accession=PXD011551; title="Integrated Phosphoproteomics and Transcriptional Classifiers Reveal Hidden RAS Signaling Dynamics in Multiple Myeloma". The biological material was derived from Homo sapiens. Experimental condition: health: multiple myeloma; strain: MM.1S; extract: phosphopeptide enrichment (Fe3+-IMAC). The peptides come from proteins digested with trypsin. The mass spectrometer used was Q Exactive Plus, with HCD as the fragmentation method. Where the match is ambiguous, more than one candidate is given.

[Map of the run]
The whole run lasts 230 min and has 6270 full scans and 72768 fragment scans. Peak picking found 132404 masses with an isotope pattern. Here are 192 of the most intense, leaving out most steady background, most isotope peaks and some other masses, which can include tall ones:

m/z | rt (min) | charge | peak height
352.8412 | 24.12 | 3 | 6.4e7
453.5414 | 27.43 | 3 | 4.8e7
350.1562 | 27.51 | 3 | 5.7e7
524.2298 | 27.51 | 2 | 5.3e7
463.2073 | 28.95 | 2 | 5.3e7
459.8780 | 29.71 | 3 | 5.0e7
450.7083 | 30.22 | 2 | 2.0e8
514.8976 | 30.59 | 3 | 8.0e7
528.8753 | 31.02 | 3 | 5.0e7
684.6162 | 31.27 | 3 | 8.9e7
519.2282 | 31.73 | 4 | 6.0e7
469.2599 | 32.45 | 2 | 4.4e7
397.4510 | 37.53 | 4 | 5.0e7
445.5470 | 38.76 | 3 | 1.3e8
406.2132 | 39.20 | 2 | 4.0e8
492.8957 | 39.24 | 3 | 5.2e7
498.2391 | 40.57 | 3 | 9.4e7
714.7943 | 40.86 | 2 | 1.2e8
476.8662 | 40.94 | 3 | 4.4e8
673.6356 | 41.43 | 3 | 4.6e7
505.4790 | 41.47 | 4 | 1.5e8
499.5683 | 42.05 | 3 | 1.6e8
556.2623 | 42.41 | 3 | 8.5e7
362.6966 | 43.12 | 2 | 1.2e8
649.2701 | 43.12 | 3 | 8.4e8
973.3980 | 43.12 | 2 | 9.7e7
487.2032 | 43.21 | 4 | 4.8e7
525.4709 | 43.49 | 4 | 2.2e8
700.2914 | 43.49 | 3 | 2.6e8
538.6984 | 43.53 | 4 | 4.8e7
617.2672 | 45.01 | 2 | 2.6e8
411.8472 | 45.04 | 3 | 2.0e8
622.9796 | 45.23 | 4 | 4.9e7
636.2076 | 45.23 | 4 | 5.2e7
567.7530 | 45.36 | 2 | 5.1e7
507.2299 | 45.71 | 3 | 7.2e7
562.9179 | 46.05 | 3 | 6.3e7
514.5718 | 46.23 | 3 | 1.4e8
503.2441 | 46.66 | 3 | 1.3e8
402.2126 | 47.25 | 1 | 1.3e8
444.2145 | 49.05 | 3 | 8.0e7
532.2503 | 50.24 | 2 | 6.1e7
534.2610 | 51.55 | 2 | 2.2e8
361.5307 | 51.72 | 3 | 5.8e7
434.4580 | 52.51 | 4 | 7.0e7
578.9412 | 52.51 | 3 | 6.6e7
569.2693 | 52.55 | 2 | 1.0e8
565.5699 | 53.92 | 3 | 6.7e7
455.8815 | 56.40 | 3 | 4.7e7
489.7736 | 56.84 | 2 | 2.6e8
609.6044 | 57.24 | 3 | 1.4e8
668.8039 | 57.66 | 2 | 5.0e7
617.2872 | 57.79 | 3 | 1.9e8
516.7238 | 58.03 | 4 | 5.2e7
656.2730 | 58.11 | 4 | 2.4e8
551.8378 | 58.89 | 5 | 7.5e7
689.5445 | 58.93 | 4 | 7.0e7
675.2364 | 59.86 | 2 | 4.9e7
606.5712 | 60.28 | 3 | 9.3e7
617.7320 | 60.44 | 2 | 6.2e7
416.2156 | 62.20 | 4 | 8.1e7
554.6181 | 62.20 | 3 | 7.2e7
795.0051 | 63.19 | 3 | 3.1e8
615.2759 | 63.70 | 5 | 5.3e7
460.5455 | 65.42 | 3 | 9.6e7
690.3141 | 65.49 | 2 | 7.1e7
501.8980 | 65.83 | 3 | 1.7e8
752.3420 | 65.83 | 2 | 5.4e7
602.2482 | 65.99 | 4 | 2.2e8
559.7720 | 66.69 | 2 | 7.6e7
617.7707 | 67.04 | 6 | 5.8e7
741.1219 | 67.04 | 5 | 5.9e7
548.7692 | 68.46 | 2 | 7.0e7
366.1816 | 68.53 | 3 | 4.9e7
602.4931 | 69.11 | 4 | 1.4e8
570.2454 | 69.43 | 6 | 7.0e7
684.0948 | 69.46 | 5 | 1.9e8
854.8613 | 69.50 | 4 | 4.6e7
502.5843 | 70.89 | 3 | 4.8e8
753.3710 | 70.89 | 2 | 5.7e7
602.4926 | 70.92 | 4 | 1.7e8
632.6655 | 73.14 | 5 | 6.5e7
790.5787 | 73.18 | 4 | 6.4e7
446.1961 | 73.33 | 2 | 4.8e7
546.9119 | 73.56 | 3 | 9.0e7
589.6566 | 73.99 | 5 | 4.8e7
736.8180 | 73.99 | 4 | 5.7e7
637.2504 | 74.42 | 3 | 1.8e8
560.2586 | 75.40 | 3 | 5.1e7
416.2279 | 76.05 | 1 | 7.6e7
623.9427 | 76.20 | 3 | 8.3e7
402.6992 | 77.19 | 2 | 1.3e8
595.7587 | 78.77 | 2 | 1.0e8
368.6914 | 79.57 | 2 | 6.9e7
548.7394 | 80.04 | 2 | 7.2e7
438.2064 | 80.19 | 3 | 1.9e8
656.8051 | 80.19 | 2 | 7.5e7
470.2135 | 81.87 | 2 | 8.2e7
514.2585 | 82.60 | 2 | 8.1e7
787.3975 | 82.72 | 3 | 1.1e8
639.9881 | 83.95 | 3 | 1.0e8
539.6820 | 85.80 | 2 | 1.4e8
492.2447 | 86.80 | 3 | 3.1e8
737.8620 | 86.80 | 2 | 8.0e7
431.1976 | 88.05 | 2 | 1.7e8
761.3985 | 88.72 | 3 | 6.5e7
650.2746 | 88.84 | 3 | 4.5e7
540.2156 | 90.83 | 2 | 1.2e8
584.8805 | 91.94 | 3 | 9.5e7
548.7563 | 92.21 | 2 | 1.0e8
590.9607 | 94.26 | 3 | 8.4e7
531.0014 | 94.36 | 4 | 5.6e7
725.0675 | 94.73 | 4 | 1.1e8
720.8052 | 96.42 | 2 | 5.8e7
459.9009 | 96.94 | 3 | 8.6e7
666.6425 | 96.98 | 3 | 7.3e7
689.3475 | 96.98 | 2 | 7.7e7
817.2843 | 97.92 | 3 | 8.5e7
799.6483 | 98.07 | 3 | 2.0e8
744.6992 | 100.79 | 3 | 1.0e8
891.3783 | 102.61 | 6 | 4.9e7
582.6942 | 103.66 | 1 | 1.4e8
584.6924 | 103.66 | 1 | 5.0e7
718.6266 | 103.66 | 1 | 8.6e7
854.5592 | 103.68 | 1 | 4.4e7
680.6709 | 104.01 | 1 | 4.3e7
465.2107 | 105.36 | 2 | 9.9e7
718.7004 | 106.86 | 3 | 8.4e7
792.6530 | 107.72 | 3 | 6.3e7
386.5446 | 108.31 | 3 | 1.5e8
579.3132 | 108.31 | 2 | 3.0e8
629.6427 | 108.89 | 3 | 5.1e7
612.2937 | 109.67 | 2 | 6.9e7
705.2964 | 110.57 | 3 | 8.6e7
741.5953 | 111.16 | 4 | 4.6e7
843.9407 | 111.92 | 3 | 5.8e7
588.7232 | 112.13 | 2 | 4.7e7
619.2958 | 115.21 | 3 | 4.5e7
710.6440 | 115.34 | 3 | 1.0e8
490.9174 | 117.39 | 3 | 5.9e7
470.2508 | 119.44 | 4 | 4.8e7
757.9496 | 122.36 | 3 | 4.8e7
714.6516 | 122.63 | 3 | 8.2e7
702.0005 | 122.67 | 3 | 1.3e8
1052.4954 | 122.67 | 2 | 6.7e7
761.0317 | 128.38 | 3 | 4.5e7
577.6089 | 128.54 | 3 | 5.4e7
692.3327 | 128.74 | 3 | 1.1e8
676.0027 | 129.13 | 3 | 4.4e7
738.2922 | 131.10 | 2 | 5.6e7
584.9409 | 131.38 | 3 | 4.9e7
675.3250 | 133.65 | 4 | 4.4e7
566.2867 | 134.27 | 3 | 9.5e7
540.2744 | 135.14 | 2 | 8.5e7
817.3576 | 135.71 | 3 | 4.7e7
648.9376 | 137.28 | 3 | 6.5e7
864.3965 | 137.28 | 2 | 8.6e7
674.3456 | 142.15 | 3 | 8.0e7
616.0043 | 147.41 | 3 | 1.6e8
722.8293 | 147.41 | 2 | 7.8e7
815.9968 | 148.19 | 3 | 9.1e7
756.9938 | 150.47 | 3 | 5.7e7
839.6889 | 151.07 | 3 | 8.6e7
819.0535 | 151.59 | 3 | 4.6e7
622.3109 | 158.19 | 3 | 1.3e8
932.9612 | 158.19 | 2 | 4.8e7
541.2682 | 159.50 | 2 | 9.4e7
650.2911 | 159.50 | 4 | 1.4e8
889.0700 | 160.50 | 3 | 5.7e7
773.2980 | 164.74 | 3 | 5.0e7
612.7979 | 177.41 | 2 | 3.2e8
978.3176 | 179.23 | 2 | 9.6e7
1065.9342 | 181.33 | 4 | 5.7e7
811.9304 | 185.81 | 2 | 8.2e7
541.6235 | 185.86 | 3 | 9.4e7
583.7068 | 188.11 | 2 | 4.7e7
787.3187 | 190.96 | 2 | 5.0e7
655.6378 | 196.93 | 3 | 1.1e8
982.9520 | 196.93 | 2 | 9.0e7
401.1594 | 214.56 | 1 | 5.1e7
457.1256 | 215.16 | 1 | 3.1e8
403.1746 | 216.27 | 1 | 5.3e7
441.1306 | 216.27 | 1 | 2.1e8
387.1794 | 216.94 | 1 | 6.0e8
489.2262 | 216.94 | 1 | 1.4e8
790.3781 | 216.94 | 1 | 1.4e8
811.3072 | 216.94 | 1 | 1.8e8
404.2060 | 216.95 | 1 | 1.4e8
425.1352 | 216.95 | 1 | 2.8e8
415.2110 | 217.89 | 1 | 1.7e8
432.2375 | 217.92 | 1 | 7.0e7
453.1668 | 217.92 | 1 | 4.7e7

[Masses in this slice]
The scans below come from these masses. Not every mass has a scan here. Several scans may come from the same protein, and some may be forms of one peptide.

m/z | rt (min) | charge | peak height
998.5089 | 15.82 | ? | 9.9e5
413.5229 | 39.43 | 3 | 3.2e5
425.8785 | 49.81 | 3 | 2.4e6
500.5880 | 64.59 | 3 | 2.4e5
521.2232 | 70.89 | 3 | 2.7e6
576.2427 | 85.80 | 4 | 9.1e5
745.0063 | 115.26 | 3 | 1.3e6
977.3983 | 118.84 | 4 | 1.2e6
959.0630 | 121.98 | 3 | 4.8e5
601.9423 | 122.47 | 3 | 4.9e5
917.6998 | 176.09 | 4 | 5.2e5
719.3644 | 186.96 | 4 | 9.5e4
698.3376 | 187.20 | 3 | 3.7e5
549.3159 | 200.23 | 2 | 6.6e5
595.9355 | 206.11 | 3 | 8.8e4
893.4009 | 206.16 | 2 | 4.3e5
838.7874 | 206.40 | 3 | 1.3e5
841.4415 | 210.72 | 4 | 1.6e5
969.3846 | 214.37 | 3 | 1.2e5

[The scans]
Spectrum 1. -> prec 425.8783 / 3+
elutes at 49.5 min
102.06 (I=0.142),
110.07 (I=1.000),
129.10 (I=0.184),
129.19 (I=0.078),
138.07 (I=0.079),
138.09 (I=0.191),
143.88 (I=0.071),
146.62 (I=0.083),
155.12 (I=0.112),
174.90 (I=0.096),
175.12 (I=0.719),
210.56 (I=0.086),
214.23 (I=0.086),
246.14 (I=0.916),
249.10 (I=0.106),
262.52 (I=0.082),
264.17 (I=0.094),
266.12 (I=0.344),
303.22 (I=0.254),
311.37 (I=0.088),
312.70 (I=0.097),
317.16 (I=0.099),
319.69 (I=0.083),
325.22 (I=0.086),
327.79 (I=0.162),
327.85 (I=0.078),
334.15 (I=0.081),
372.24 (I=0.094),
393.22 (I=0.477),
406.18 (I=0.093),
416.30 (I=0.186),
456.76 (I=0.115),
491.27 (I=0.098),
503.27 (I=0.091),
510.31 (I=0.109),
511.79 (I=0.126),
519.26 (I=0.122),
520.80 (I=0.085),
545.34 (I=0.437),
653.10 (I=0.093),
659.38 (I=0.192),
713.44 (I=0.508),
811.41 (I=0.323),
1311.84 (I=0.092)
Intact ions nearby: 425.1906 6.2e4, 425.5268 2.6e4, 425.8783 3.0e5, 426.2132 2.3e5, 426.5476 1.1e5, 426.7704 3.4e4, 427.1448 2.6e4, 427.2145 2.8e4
Call: HQAS[Phospho]INELKR (0.99)
From: Band 4.1-like protein 1 (EPB41L1, Q9H4G0)
Fragment assignments: 175.12 y1 +R, 303.22 y2 +K, 416.30 y3 +L, 545.34 y4 +E, 659.38 y5 +N, 266.12 b2 +HQ, 264.17 y4-H2O^2+, 456.76 y8-H3PO4^2+, 520.80 y9-H3PO4^2+, 249.10 b2-NH3, 406.18 b4-H3PO4, 519.26 b5-H3PO4, 317.16 b6-H3PO4^2+, 393.22 precursor-H3PO4^3+, 102.06 immonium E, 110.07 immonium H

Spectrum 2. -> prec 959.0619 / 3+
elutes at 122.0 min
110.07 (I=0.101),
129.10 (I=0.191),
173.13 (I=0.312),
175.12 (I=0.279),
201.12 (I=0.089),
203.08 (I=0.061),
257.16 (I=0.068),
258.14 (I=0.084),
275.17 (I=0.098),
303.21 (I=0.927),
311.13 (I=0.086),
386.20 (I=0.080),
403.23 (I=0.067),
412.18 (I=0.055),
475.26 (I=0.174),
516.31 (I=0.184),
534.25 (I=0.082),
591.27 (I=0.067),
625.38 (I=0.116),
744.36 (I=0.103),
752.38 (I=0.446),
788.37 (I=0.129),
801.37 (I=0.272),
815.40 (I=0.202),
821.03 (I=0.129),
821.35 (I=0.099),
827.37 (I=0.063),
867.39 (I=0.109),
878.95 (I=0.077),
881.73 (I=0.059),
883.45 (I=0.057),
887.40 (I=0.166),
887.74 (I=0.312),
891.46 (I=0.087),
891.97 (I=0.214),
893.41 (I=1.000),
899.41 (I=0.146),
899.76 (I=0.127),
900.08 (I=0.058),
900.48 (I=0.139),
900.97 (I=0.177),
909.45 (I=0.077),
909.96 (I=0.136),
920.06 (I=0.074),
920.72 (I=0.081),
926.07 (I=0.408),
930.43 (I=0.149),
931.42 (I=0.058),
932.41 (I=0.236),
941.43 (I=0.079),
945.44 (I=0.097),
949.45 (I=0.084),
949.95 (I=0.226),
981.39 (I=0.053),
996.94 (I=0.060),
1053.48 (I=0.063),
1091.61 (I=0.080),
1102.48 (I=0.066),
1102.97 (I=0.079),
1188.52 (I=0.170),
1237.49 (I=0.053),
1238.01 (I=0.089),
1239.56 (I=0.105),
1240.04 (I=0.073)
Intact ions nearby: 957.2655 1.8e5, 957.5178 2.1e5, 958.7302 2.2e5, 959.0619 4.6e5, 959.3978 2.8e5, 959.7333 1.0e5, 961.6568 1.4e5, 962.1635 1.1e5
Call: SLDGAEFS[Phospho]RPAS[Phospho]VSENHDAGPDGDKR picked at isotope +1 (0.40) / SLDGAEFS[Phospho]RPASVS[Phospho]ENHDAGPDGDKR picked at isotope +1 (0.35)
The doubt is over which residue is modified.
From: Band 4.1-like protein 1 (EPB41L1, Q9H4G0), if the peptide is right
Fragment assignments (top candidate): 175.12 y1 +R, 303.21 y2 +K, 475.26 y4 +GD, 744.36 y7 +GPD, 815.40 y8 +A, 930.43 y9 +D, 534.25 y10^2+ +H, 591.27 y11^2+ +N, 201.12 b2 +SL, 867.39 y17-H3PO4^2+, 1102.48 y20-H3PO4^2+, 945.44 b9-H3PO4, 1237.49 b24-H3PO4^2+, 173.13 a2, 926.07 precursor-H3PO4^3+, 110.07 immonium H

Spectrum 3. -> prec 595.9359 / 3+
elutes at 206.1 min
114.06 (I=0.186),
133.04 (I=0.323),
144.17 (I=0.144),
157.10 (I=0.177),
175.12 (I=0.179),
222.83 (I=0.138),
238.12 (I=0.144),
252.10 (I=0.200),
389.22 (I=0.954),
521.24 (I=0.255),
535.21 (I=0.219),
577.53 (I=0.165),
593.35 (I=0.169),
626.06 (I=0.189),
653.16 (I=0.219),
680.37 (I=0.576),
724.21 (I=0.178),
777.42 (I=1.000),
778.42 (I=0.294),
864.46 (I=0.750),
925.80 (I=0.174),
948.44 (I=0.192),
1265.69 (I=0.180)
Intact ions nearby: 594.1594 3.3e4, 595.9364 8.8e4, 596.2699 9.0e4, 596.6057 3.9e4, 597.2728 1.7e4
Call: [Acetyl]-AC[Carbamidomethyl]S[Phospho]PDAVVSPSSAFLR (0.99)
From: Isoform 2 of Phosphorylase b kinase regulatory subunit beta (PHKB, Q93100-2)
Fragment assignments: 175.12 y1 +R, 593.35 y5, 680.37 y6 +S, 777.42 y7 +P, 389.22 y7^2+, 864.46 y8 +S, 114.06 b1 +[Acetyl]-A, 653.16 b5, 724.21 b6 +A, 133.04 immonium C(cam)

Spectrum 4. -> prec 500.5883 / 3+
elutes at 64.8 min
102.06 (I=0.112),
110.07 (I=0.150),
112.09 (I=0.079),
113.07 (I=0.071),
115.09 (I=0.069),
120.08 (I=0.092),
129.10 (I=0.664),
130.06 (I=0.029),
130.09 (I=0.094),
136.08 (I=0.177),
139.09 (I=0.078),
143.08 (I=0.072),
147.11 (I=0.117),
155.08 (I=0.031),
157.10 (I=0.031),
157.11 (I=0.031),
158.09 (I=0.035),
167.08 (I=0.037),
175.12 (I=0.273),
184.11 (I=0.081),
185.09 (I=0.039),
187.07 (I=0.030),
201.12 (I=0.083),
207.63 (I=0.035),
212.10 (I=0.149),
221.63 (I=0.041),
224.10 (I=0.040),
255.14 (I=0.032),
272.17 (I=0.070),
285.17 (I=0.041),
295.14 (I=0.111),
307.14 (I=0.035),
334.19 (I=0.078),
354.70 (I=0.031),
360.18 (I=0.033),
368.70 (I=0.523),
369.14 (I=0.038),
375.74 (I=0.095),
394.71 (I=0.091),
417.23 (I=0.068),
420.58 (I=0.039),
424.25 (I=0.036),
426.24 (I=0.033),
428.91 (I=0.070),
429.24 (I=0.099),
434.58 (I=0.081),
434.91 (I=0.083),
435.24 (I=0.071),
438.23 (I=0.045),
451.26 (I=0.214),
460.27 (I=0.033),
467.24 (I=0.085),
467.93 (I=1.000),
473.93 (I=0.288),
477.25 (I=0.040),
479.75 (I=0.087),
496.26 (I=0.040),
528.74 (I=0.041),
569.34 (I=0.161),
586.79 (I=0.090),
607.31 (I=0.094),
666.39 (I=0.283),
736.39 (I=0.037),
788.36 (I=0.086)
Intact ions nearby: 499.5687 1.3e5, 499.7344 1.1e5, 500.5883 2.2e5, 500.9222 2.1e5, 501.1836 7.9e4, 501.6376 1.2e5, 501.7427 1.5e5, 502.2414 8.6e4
Call: RREAPGS[Phospho]PPLSPR (0.99)
From: B-cell CLL/lymphoma 9-like protein (BCL9L, Q86UU0)
Fragment assignments: 175.12 y1 +R, 272.17 y2 +P, 569.34 y5 +PLS, 285.17 y5^2+, 666.39 y6 +P, 157.11 b2^2+ +RR, 221.63 b3^2+ +E, 334.19 b6^2+ +APG, 158.09 y1-NH3, 255.14 y2-NH3, 424.25 b3-H2O, 496.26 b4-NH3, 736.39 b7-H3PO4, 368.70 b7-H3PO4^2+, 417.23 b8-H3PO4^2+, 467.93 precursor-H3PO4^3+, 102.06 immonium E, 112.09 immonium R-NH3

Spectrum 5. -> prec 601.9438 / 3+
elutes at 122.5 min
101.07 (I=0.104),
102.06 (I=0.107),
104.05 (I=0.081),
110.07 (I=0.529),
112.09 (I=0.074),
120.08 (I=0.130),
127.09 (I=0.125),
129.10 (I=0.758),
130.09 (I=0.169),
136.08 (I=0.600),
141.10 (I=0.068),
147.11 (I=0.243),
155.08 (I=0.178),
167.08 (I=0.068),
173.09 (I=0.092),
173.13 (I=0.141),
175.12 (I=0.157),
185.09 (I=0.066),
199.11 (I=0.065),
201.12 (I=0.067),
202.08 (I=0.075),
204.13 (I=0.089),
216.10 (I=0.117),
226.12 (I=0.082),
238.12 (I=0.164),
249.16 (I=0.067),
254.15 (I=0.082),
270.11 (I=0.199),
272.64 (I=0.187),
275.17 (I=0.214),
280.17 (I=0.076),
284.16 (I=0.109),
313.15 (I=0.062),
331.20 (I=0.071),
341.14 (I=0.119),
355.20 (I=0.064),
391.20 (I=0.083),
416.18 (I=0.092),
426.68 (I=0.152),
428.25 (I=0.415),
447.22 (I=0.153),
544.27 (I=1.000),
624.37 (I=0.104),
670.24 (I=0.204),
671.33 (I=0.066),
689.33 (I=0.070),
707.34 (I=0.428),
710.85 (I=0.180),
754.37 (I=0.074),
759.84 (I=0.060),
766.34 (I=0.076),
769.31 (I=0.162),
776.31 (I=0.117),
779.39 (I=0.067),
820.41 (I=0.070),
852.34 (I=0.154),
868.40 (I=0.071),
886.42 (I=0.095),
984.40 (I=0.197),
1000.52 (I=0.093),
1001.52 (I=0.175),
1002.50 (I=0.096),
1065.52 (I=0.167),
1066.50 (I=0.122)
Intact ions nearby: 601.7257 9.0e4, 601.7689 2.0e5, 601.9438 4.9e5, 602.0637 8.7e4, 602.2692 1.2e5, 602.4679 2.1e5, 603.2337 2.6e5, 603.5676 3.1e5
Call: KTS[Phospho]ASDVTNIYPGDAGK (0.45) / KTSAS[Phospho]DVTNIYPGDAGK (0.35) / KT[Phospho]SASDVTNIYPGDAGK (0.20)
The doubt is over which residue is modified.
From: Rab3 GTPase-activating protein catalytic subunit (RAB3GAP1, Q15042)
Fragment assignments (top candidate): 147.11 y1 +K, 204.13 y2 +G, 275.17 y3 +A, 447.22 y5 +GD, 544.27 y6 +P, 272.64 y6^2+, 707.34 y7 +Y, 820.41 y8 +I, 670.24 b6, 769.31 b7 +V, 984.40 b9 +TN, 129.10 y1-H2O, 130.09 y1-NH3, 689.33 y7-H2O, 671.33 b7-H3PO4, 852.34 b8-H2O, 426.68 b8-H2O^2+, 886.42 b9-H3PO4, 127.09 PG-CO internal, 155.08 PG internal, 173.13 VT-CO internal, 201.12 VT internal, 216.10 TN internal, 270.11 PGD internal, 341.14 PGDA internal, 391.20 NIY internal, 428.25 VTNI internal, 136.08 immonium Y

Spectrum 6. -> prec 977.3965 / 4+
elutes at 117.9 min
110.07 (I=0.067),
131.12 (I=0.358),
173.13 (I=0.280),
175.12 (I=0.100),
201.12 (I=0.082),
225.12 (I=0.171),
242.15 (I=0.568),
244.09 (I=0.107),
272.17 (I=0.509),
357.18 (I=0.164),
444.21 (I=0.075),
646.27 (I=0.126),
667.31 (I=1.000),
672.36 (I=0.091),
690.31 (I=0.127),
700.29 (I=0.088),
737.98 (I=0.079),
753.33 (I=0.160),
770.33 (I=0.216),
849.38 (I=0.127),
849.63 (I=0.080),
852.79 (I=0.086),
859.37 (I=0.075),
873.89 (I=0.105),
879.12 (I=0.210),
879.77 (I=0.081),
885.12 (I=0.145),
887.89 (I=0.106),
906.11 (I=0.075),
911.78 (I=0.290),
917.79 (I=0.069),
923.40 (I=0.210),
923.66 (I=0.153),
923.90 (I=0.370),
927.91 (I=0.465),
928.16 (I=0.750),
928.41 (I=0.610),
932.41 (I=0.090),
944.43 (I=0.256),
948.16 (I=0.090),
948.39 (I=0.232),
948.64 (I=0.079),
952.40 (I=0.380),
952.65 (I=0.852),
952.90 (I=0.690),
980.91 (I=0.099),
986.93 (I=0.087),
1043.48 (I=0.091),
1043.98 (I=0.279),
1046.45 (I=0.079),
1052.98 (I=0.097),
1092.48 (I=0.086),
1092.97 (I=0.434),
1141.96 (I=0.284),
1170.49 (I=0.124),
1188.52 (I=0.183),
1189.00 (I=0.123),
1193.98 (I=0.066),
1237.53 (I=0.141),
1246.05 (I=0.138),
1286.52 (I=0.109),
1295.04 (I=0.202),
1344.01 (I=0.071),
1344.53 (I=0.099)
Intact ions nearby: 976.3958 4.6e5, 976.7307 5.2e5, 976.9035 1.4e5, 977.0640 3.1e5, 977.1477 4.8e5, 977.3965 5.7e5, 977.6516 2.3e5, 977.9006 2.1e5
Call: SLDGAEFS[Phospho]RPAS[Phospho]VSEN[Deamidated]HDAGPDGDKRDEDGESGGQR picked at isotope +1 (0.25) / SLDGAEFS[Phospho]RPAS[Phospho]VSENHDAGPDGDKRDEDGESGGQR picked at isotope +2 (0.25) / SLDGAEFS[Phospho]RPASVS[Phospho]ENHDAGPDGDKRDEDGESGGQR picked at isotope +2 (0.20) / SLDGAEFSRPAS[Phospho]VS[Phospho]ENHDAGPDGDKRDEDGESGGQR picked at isotope +2 (0.15)
From: Band 4.1-like protein 1 (EPB41L1, Q9H4G0)
Fragment assignments (top candidate): 175.12 y1 +R, 690.31 y7, 667.31 y12^2+, 753.33 y14^2+ +GD, 859.37 y16^2+ +PD, 887.89 y17^2+ +G, 923.40 y18^2+ +A, 980.91 y19^2+ +D, 201.12 b2 +SL, 444.21 b5 +DGA, 173.13 a2, 952.65 precursor-H3PO4^4+, 244.09 DGA internal, 357.18 LDGA internal, 110.07 immonium H, 923.90 y18^2+ isotope, 952.90 precursor-H3PO4^4+ isotope

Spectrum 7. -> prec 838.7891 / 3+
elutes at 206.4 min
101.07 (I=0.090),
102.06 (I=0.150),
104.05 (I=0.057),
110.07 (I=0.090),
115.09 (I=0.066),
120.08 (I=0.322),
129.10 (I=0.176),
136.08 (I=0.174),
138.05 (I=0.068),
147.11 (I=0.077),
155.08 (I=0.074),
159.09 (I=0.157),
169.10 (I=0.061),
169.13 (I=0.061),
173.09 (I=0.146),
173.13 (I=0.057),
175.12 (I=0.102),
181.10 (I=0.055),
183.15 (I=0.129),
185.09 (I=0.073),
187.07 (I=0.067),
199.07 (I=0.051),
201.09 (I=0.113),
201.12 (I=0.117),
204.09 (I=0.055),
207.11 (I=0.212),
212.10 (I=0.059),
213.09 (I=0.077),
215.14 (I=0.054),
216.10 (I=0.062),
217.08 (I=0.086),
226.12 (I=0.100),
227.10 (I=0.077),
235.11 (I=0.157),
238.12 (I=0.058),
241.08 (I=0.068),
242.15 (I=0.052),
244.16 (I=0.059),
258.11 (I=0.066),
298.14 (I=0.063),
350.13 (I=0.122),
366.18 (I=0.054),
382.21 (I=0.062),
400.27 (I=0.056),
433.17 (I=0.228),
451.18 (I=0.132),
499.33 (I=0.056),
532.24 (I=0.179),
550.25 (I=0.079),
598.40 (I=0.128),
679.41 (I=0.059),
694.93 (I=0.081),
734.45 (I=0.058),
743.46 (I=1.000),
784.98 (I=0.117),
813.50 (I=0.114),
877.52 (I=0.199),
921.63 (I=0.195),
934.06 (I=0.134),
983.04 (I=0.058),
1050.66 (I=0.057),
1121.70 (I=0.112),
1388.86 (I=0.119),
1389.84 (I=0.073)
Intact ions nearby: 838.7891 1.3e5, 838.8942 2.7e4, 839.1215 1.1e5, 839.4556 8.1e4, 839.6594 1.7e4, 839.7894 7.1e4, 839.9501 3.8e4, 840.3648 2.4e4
Call: SFDTVIGAGT[Phospho]PPGLAEPLLVVRPK (0.99)
From: Pecanex-like protein 3 (PCNX3, Q9H6A9)
Fragment assignments: 147.11 y1 +K, 244.16 y2 +P, 400.27 y3 +R, 499.33 y4 +V, 598.40 y5 +V, 921.63 y8 +PLL, 1050.66 y9 +E, 1121.70 y10 +A, 1388.86 y13 +PGL, 694.93 y13^2+, 743.46 y14^2+ +P, 983.04 y19^2+, 235.11 b2 +SF, 350.13 b3 +D, 451.18 b4 +T, 550.25 b5 +V, 129.10 y1-H2O, 734.45 y14-H2O^2+, 784.98 y15-H3PO4^2+, 813.50 y16-H3PO4^2+, 877.52 y18-H3PO4^2+, 934.06 y19-H3PO4^2+, 433.17 b4-H2O, 532.24 b5-H2O, 207.11 a2, 155.08 PG internal, 173.09 AE-CO internal, 173.13 TV-CO internal, 199.07 DT-H2O internal, 201.09 AE internal, 201.12 TV internal, 217.08 DT internal, 227.10 EP internal, 242.15 IGA internal, 298.14 AEP internal, 102.06 immonium E, 120.08 immonium F

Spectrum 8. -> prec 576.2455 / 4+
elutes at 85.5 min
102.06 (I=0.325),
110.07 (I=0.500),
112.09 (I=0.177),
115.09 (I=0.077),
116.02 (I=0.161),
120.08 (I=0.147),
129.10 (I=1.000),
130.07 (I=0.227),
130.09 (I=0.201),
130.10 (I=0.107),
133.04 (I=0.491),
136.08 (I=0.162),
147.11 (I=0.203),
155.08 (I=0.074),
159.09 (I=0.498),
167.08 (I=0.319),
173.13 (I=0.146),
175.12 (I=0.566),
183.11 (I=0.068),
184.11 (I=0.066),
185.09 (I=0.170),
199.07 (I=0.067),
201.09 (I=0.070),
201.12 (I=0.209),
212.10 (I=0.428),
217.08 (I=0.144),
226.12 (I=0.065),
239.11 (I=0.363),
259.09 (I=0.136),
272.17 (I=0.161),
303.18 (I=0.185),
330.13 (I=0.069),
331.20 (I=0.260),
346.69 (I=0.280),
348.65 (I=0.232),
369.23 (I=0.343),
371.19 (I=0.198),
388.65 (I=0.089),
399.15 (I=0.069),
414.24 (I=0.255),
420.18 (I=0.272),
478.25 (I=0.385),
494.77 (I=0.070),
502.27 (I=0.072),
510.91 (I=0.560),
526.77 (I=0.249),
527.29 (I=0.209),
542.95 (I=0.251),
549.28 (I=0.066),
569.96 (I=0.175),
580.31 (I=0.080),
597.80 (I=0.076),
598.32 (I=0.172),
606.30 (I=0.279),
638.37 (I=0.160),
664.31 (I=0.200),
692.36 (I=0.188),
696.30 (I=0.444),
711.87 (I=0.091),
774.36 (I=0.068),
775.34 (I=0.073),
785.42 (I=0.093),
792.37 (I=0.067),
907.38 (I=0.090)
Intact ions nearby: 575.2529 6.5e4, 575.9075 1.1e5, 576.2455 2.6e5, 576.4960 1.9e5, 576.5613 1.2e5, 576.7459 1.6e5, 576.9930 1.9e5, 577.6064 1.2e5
Call: THTGERPFAC[Carbamidomethyl]S[Phospho]WQDC[Carbamidomethyl]NKK (0.50) / THT[Phospho]GERPFAC[Carbamidomethyl]SWQDC[Carbamidomethyl]NKK (0.35)
The doubt is over which residue is modified.
From: Krueppel-like factor 13 (KLF13, Q9Y2Y9)
Fragment assignments (top candidate): 147.11 y1 +K, 549.28 y4 +C[Carbamidomethyl]NK, 664.31 y5 +D, 792.37 y6 +Q, 239.11 b2 +TH, 129.10 y1-H2O, 130.09 y1-NH3, 774.36 y6-H2O, 775.34 y6-NH3, 102.06 immonium E, 110.07 immonium H, 112.09 immonium R-NH3, 120.08 immonium F, 133.04 immonium C(cam), 159.09 immonium W

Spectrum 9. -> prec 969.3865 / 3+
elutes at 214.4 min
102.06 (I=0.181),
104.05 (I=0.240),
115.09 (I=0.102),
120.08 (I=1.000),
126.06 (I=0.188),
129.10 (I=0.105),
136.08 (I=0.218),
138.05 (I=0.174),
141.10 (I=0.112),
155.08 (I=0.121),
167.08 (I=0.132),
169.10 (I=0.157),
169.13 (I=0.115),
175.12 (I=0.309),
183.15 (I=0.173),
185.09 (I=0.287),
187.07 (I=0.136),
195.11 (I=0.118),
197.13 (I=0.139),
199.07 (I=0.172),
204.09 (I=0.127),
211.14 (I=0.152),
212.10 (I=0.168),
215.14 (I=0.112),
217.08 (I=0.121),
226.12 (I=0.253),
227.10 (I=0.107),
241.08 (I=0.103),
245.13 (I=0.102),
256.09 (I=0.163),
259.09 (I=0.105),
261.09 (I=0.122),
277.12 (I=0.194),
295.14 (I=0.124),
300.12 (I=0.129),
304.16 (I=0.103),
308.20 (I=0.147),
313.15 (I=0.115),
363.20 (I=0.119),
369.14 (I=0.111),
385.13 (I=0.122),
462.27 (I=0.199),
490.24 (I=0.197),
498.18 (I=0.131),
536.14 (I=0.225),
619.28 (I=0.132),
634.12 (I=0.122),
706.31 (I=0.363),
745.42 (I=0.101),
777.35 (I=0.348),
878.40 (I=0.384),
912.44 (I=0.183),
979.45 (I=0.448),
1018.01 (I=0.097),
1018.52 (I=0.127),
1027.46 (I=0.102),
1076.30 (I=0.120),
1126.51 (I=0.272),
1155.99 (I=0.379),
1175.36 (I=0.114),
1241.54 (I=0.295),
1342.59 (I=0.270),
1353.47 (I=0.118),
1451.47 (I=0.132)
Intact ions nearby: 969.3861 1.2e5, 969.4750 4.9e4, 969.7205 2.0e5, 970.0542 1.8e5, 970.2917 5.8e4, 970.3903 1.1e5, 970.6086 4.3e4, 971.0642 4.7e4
Call: AADS[Phospho]EPES[Phospho]EVFEITDFTTASEWER (0.99)
From: Rab3 GTPase-activating protein catalytic subunit (RAB3GAP1, Q15042)
Fragment assignments: 175.12 y1 +R, 304.16 y2 +E, 490.24 y3 +W, 619.28 y4 +E, 706.31 y5 +S, 777.35 y6 +A, 878.40 y7 +T, 979.45 y8 +T, 1126.51 y9 +F, 1241.54 y10 +D, 1342.59 y11 +T, 1175.36 b10, 1451.47 b12 +FE, 536.14 b5-H2O, 115.09 a2, 187.07 AD internal, 197.13 IT-H2O internal, 199.07 TD-H2O internal, 215.14 IT internal, 217.08 TD internal, 227.10 EP internal, 277.12 FE internal, 102.06 immonium E, 120.08 immonium F

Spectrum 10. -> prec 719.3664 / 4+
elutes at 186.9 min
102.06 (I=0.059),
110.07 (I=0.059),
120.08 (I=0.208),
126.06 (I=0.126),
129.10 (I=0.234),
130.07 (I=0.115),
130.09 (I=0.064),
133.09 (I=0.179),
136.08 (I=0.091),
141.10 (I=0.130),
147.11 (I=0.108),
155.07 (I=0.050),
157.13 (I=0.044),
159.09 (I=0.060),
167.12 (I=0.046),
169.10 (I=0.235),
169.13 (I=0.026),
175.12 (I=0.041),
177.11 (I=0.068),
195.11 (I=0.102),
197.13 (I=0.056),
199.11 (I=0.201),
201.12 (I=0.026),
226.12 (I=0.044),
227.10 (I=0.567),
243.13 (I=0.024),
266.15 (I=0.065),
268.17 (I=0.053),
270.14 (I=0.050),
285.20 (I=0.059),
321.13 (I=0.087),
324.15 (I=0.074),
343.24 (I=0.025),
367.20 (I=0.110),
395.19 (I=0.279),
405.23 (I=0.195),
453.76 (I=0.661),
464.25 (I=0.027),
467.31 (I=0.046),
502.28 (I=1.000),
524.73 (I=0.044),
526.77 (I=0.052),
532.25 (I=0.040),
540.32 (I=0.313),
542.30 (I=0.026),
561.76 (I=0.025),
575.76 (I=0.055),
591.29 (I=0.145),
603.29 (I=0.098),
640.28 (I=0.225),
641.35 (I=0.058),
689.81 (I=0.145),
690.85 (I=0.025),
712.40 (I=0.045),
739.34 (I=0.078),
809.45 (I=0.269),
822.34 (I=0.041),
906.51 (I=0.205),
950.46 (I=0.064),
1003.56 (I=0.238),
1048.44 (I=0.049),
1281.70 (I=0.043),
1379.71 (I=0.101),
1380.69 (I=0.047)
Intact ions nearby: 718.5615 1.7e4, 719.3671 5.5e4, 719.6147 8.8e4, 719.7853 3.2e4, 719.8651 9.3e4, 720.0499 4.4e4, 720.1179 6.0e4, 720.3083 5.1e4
Call: RKT[Phospho]VSFS[Phospho]AIEVVPAPEPPPATPPQAK (0.35) / RKT[Phospho]VS[Phospho]FSAIEVVPAPEPPPATPPQAK (0.30) / RKTVS[Phospho]FS[Phospho]AIEVVPAPEPPPATPPQAK (0.25)
The doubt is over which residue is modified.
From: Histone-lysine N-methyltransferase SETD1A (SETD1A, O15047)
Fragment assignments (top candidate): 147.11 y1 +K, 540.32 y5, 712.40 y7 +AT, 809.45 y8 +P, 405.23 y8^2+, 906.51 y9 +P, 453.76 y9^2+, 1003.56 y10 +P, 502.28 y10^2+, 285.20 b2 +RK, 575.76 b9^2+, 640.28 b10^2+ +E, 689.81 b11^2+ +V, 739.34 b12^2+ +V, 129.10 y1-H2O, 130.09 y1-NH3, 201.12 y2-NH3, 467.31 b4-H3PO4, 526.77 b9-H3PO4^2+, 591.29 b10-H3PO4^2+, 1379.71 b12-H3PO4, 141.10 PA-CO internal, 167.12 PP-CO internal, 169.10 PA internal, 169.13 VP-CO internal, 195.11 PP internal, 197.13 VP internal, 199.11 TP internal, 226.12 PQ internal, 227.10 PE internal, 243.13 IE internal, 266.15 PAP internal, 268.17 VPA internal, 270.14 PAT internal, 324.15 PEP internal, 367.20 PPAT internal, 395.19 PAPE internal, 102.06 immonium E, 120.08 immonium F

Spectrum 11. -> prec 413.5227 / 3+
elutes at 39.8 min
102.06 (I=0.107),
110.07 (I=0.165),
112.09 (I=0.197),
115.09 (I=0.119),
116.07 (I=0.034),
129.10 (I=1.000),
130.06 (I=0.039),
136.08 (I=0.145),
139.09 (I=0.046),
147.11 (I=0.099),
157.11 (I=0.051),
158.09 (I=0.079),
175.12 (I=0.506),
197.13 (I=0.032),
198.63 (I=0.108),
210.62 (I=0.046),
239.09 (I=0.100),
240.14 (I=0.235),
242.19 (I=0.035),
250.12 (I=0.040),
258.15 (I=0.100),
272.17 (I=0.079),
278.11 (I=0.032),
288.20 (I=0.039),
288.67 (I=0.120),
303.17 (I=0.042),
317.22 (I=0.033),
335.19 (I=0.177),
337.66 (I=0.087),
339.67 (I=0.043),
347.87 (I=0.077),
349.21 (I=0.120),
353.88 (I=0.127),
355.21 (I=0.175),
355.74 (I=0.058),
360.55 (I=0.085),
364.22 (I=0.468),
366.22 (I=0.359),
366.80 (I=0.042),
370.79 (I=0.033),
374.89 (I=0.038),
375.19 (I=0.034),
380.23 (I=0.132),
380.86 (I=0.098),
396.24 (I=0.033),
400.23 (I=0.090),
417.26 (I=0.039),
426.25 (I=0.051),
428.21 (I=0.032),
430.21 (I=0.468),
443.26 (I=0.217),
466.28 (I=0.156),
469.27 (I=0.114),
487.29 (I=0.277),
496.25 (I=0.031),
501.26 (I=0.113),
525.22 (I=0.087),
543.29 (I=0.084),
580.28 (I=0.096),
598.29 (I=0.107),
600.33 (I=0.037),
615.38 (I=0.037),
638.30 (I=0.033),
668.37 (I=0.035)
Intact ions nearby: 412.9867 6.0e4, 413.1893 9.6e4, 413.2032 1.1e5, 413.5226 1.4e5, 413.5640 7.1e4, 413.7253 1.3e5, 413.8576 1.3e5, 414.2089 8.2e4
Call: SRADLES[Phospho]PQR (0.99)
From: Krueppel-like factor 13 (KLF13, Q9Y2Y9)
Fragment assignments: 175.12 y1 +R, 303.17 y2 +Q, 400.23 y3 +P, 158.09 b3^2+ +SRA, 430.21 b4 +D, 543.29 b5 +L, 157.11 y1-H2O, 598.29 y5-H3PO4, 380.86 precursor-H3PO4^3+, 102.06 immonium E, 112.09 immonium R-NH3

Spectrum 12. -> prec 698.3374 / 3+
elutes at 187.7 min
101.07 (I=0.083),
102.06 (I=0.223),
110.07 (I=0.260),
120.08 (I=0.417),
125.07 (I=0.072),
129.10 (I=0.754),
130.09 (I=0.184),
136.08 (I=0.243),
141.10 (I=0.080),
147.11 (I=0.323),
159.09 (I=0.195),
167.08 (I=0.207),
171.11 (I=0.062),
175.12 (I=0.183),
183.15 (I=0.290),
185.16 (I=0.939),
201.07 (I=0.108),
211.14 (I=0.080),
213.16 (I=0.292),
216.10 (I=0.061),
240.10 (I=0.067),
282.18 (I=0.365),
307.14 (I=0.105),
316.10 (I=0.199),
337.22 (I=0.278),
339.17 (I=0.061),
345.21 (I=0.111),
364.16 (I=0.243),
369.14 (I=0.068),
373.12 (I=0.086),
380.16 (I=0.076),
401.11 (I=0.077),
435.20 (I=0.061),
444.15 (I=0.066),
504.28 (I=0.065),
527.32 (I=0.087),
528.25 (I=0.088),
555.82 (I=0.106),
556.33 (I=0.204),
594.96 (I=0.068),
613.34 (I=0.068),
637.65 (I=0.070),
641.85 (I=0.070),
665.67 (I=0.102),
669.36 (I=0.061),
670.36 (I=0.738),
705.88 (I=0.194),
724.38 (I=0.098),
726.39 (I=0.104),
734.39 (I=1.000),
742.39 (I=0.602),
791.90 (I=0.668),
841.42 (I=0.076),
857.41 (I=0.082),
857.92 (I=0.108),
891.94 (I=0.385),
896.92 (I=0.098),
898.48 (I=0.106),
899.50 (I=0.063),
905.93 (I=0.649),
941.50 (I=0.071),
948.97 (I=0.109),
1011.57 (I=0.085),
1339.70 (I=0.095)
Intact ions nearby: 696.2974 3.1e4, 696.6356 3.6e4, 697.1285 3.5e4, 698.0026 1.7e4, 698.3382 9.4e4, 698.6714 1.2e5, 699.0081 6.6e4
Call: VLS[Phospho]MDGAGGDVLRPPLAGC[Carbamidomethyl]K (0.99)
From: Pecanex-like protein 3 (PCNX3, Q9H6A9)
Fragment assignments: 147.11 y1 +K, 307.14 y2 +C[Carbamidomethyl], 364.16 y3 +G, 435.20 y4 +A, 742.39 y7 +PPL, 898.48 y8 +R, 1011.57 y9 +L, 555.82 y10^2+ +V, 613.34 y11^2+ +D, 641.85 y12^2+ +G, 1339.70 y13 +G, 670.36 y13^2+, 705.88 y14^2+ +A, 734.39 y15^2+ +G, 791.90 y16^2+ +D, 857.41 y17^2+ +M, 213.16 b2 +VL, 380.16 b3 +S[Phospho], 129.10 y1-H2O, 130.09 y1-NH3, 891.94 y18-H3PO4^2+, 282.18 b3-H3PO4, 528.25 b5-H3PO4, 724.38 b15-H3PO4^2+, 185.16 a2, 665.67 precursor-H3PO4^3+, 183.15 PL-CO internal, 211.14 PL internal

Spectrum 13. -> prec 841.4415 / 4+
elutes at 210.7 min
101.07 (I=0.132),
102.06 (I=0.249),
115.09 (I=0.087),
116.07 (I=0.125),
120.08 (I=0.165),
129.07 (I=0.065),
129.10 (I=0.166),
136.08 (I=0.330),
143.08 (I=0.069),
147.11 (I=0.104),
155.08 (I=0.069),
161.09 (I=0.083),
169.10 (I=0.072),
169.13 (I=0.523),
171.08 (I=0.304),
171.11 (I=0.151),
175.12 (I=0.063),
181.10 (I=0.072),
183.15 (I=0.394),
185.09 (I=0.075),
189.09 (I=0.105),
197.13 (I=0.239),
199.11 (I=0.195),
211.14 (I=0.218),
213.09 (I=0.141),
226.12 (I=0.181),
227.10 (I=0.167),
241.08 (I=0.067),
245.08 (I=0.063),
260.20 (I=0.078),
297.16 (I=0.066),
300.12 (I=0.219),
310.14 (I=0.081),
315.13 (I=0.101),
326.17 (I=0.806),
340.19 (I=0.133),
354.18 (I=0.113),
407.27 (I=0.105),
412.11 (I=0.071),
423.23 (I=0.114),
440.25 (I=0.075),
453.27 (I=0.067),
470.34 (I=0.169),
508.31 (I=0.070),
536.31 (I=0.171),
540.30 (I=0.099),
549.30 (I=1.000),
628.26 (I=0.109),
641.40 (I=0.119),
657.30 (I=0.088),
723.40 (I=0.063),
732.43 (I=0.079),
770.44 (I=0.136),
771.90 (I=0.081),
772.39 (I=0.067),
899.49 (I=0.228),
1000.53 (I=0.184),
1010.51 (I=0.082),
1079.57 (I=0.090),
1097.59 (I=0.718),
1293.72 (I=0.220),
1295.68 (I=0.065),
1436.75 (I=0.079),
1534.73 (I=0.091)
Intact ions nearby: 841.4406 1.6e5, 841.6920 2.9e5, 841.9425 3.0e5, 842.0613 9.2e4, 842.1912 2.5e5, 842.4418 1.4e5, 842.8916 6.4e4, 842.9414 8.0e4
Call: STEPELIQVKS[Phospho]ELPLDPLPVPTEEGNPLLK (0.80) / S[Phospho]TEPELIQVKSELPLDPLPVPTEEGNPLLK (0.05)
The doubt is over which residue is modified.
From: Neutral amino acid transporter B(0) (SLC1A5, Q15758)
Fragment assignments (top candidate): 147.11 y1 +K, 260.20 y2 +L, 470.34 y4 +PL, 641.40 y6 +GN, 770.44 y7 +E, 899.49 y8 +E, 1000.53 y9 +T, 1097.59 y10 +P, 549.30 y10^2+, 1293.72 y12 +PV, 189.09 b2 +ST, 657.30 b6, 1534.73 b13, 129.10 y1-H2O, 1079.57 y10-H2O, 540.30 y10-H2O^2+, 171.08 b2-H2O, 300.12 b3-H2O, 1436.75 b13-H3PO4, 161.09 a2, 326.17 PLD internal, 340.19 PEL internal, 407.27 PLPV internal, 453.27 PELI internal, 536.31 PLDPL internal, 628.26 PTEEGN internal, 101.07 immonium Q, 102.06 immonium E

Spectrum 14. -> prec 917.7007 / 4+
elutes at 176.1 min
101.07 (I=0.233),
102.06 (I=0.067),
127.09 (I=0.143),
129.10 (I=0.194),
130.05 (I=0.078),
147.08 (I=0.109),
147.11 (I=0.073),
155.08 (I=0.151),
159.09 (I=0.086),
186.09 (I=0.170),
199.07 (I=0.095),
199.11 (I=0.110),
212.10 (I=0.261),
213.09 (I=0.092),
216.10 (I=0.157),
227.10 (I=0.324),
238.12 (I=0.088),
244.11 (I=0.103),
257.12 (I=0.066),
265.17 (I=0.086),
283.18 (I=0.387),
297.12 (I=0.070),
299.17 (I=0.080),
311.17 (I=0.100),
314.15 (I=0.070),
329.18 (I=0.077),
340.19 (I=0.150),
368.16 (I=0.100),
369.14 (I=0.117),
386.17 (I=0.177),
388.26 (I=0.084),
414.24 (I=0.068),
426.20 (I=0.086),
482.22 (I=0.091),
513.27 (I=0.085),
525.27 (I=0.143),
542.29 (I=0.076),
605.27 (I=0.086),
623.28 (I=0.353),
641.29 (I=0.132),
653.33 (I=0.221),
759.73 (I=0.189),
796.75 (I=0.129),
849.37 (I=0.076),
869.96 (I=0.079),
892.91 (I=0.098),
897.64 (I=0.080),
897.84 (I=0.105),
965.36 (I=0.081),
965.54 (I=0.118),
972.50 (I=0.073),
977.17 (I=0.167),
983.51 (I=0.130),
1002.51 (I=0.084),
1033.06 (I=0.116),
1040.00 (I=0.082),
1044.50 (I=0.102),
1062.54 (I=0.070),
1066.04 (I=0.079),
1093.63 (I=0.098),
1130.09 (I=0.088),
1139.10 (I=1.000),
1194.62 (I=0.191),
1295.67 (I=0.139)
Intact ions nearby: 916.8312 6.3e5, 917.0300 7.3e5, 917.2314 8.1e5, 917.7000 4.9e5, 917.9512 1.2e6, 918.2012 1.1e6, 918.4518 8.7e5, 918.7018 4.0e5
Call: QSST[Phospho]PSAPELGQQPDVNISEWKDKPTHEILQK (0.50) / QSS[Phospho]TPSAPELGQQPDVNISEWKDKPTHEILQK (0.30) / QSSTPS[Phospho]APELGQQPDVNISEWKDKPTHEILQK (0.05)
The doubt is over which residue is modified.
From: Isoform 2 of Phosphorylase b kinase regulatory subunit beta (PHKB, Q93100-2) (or a close relative)
Fragment assignments (top candidate): 147.11 y1 +K, 388.26 y3 +LQ, 965.54 y8, 1093.63 y9 +K, 869.96 y14^2+, 1033.06 y17^2+ +VNI, 1139.10 y19^2+ +PD, 759.73 y19^3+, 1295.67 y22^2+ +GQQ, 977.17 y25^3+ +PEL, 216.10 b2 +QS, 965.36 b9, 129.10 y1-H2O, 1130.09 y19-H2O^2+, 1194.62 y20-NH3^2+, 199.07 b2-NH3, 386.17 b4-H3PO4, 641.29 b7-H3PO4, 101.07 a1, 299.17 LGQ internal, 314.15 GQQ internal, 340.19 PEL internal, 368.16 THE internal, 414.24 VNIS internal, 426.20 PDVN internal, 482.22 PSAPE internal, 525.27 PELGQ internal, 653.33 PELGQQ internal, 102.06 immonium E, 159.09 immonium W

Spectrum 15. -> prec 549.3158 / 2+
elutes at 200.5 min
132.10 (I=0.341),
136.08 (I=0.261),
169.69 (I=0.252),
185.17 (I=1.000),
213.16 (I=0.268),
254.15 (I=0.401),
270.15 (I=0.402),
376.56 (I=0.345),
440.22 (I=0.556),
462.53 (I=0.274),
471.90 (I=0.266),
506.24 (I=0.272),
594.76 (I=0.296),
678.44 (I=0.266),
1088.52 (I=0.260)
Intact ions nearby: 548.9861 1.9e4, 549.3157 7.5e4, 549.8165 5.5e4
Call: VLPGVDALSNI (0.60)
From: Phosphoglycerate kinase 1 (PGK1, P00558), if the peptide is right
Fragment assignments: 132.10 y1 +I, 213.16 b2 +VL, 185.17 a2, 254.15 PGV internal, 440.22 PGVDA internal

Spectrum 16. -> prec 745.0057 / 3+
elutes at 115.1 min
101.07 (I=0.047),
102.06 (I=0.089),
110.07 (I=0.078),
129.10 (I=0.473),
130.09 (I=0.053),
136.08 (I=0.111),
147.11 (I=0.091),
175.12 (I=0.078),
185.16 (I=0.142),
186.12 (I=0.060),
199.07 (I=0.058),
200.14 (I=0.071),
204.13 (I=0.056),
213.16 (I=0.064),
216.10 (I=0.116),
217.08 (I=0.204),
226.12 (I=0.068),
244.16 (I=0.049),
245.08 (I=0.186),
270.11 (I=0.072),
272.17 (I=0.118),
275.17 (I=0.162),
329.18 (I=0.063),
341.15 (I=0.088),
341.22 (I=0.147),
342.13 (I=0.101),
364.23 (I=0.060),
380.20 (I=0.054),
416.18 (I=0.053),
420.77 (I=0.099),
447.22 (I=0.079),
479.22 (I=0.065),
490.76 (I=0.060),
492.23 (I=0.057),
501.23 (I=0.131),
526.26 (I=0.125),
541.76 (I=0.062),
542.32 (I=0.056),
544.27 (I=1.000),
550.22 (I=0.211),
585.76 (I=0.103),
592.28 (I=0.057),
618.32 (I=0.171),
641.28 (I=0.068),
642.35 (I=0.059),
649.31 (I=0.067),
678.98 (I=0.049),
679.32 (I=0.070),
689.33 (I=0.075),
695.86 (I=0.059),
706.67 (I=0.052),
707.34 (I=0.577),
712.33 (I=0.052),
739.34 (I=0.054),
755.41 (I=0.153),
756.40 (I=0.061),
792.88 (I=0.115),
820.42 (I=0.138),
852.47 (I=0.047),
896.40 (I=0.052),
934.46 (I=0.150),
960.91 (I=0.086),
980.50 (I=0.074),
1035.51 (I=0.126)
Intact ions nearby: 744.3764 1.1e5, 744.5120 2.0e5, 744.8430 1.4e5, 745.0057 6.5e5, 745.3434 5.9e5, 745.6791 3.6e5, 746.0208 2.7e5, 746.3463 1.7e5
Call: DEGKKTS[Phospho]ASDVTNIYPGDAGK (0.40) / DEGKKTSAS[Phospho]DVTNIYPGDAGK (0.35) / DEGKKT[Phospho]SASDVTNIYPGDAGK (0.20)
The doubt is over which residue is modified.
From: Rab3 GTPase-activating protein catalytic subunit (RAB3GAP1, Q15042)
Fragment assignments (top candidate): 147.11 y1 +K, 204.13 y2 +G, 275.17 y3 +A, 447.22 y5 +GD, 544.27 y6 +P, 707.34 y7 +Y, 820.42 y8 +I, 934.46 y9 +N, 1035.51 y10 +T, 245.08 b2 +DE, 550.22 b10^2+, 129.10 y1-H2O, 130.09 y1-NH3, 186.12 y2-H2O, 526.26 y6-H2O, 689.33 y7-H2O, 501.23 b10-H3PO4^2+, 641.28 b12-H2O^2+, 217.08 a2, 216.10 TN internal, 270.11 PGD internal, 329.18 TNI internal, 341.15 PGDA internal, 102.06 immonium E, 136.08 immonium Y

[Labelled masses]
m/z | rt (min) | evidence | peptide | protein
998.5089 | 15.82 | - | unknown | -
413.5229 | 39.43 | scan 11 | SRADLES[Phospho]PQR | KLF13
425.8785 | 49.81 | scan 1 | HQAS[Phospho]INELKR | EPB41L1
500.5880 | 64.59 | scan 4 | RREAPGS[Phospho]PPLSPR | BCL9L
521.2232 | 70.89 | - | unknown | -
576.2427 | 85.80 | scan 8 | THTGERPFAC[Carbamidomethyl]S[Phospho]WQDC[Carbamidomethyl]NKK (site uncertain) | KLF13
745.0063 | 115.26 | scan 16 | DEGKKTS[Phospho]ASDVTNIYPGDAGK (site uncertain) | RAB3GAP1
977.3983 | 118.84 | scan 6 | SLDGAEFS[Phospho]RPAS[Phospho]VSEN[Deamidated]HDAGPDGDKRDEDGESGGQR picked at isotope +1 (modification uncertain) | EPB41L1
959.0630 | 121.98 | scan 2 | SLDGAEFS[Phospho]RPAS[Phospho]VSENHDAGPDGDKR picked at isotope +1 (only a guess) | EPB41L1, if the peptide is right
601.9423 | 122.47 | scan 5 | KTS[Phospho]ASDVTNIYPGDAGK (site uncertain) | RAB3GAP1
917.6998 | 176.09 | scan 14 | QSST[Phospho]PSAPELGQQPDVNISEWKDKPTHEILQK (site uncertain) | PHKB (or a close relative)
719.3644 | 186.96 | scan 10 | RKT[Phospho]VSFS[Phospho]AIEVVPAPEPPPATPPQAK (site uncertain) | SETD1A
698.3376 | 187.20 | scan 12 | VLS[Phospho]MDGAGGDVLRPPLAGC[Carbamidomethyl]K | PCNX3
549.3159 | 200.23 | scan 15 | VLPGVDALSNI (uncertain) | PGK1, if the peptide is right
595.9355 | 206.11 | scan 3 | [Acetyl]-AC[Carbamidomethyl]S[Phospho]PDAVVSPSSAFLR | PHKB
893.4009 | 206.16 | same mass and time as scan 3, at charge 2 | [Acetyl]-AC[Carbamidomethyl]S[Phospho]PDAVVSPSSAFLR | PHKB
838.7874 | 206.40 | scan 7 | SFDTVIGAGT[Phospho]PPGLAEPLLVVRPK | PCNX3
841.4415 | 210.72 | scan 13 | STEPELIQVKS[Phospho]ELPLDPLPVPTEEGNPLLK (site uncertain) | SLC1A5
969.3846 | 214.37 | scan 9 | AADS[Phospho]EPES[Phospho]EVFEITDFTTASEWER | RAB3GAP1

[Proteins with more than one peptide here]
- Scans 1 and 6: 2 peptides of Band 4.1-like protein 1 (EPB41L1, Q9H4G0). These scans cover residues 430-465 and 507-516 of its 881 residues. Scan 2 may belong here too.
- Scans 3 and 14: 2 peptides of Isoform 2 of Phosphorylase b kinase regulatory subunit beta (PHKB, Q93100-2). These scans cover residues 2-17 and 692-723 of its 1086 residues. 1 of the peptides could also come from a close relative.
- Scans 5, 9 and 16: 3 peptides of Rab3 GTPase-activating protein catalytic subunit (RAB3GAP1, Q15042). These scans cover residues 2-25 and 531-551 of its 981 residues.
- Scans 7 and 12: 2 peptides of Pecanex-like protein 3 (PCNX3, Q9H6A9). These scans cover residues 361-384 and 503-522 of its 2034 residues.
- Scans 8 and 11: 2 peptides of Krueppel-like factor 13 (KLF13, Q9Y2Y9). These scans cover residues 156-165 and 190-207 of its 288 residues.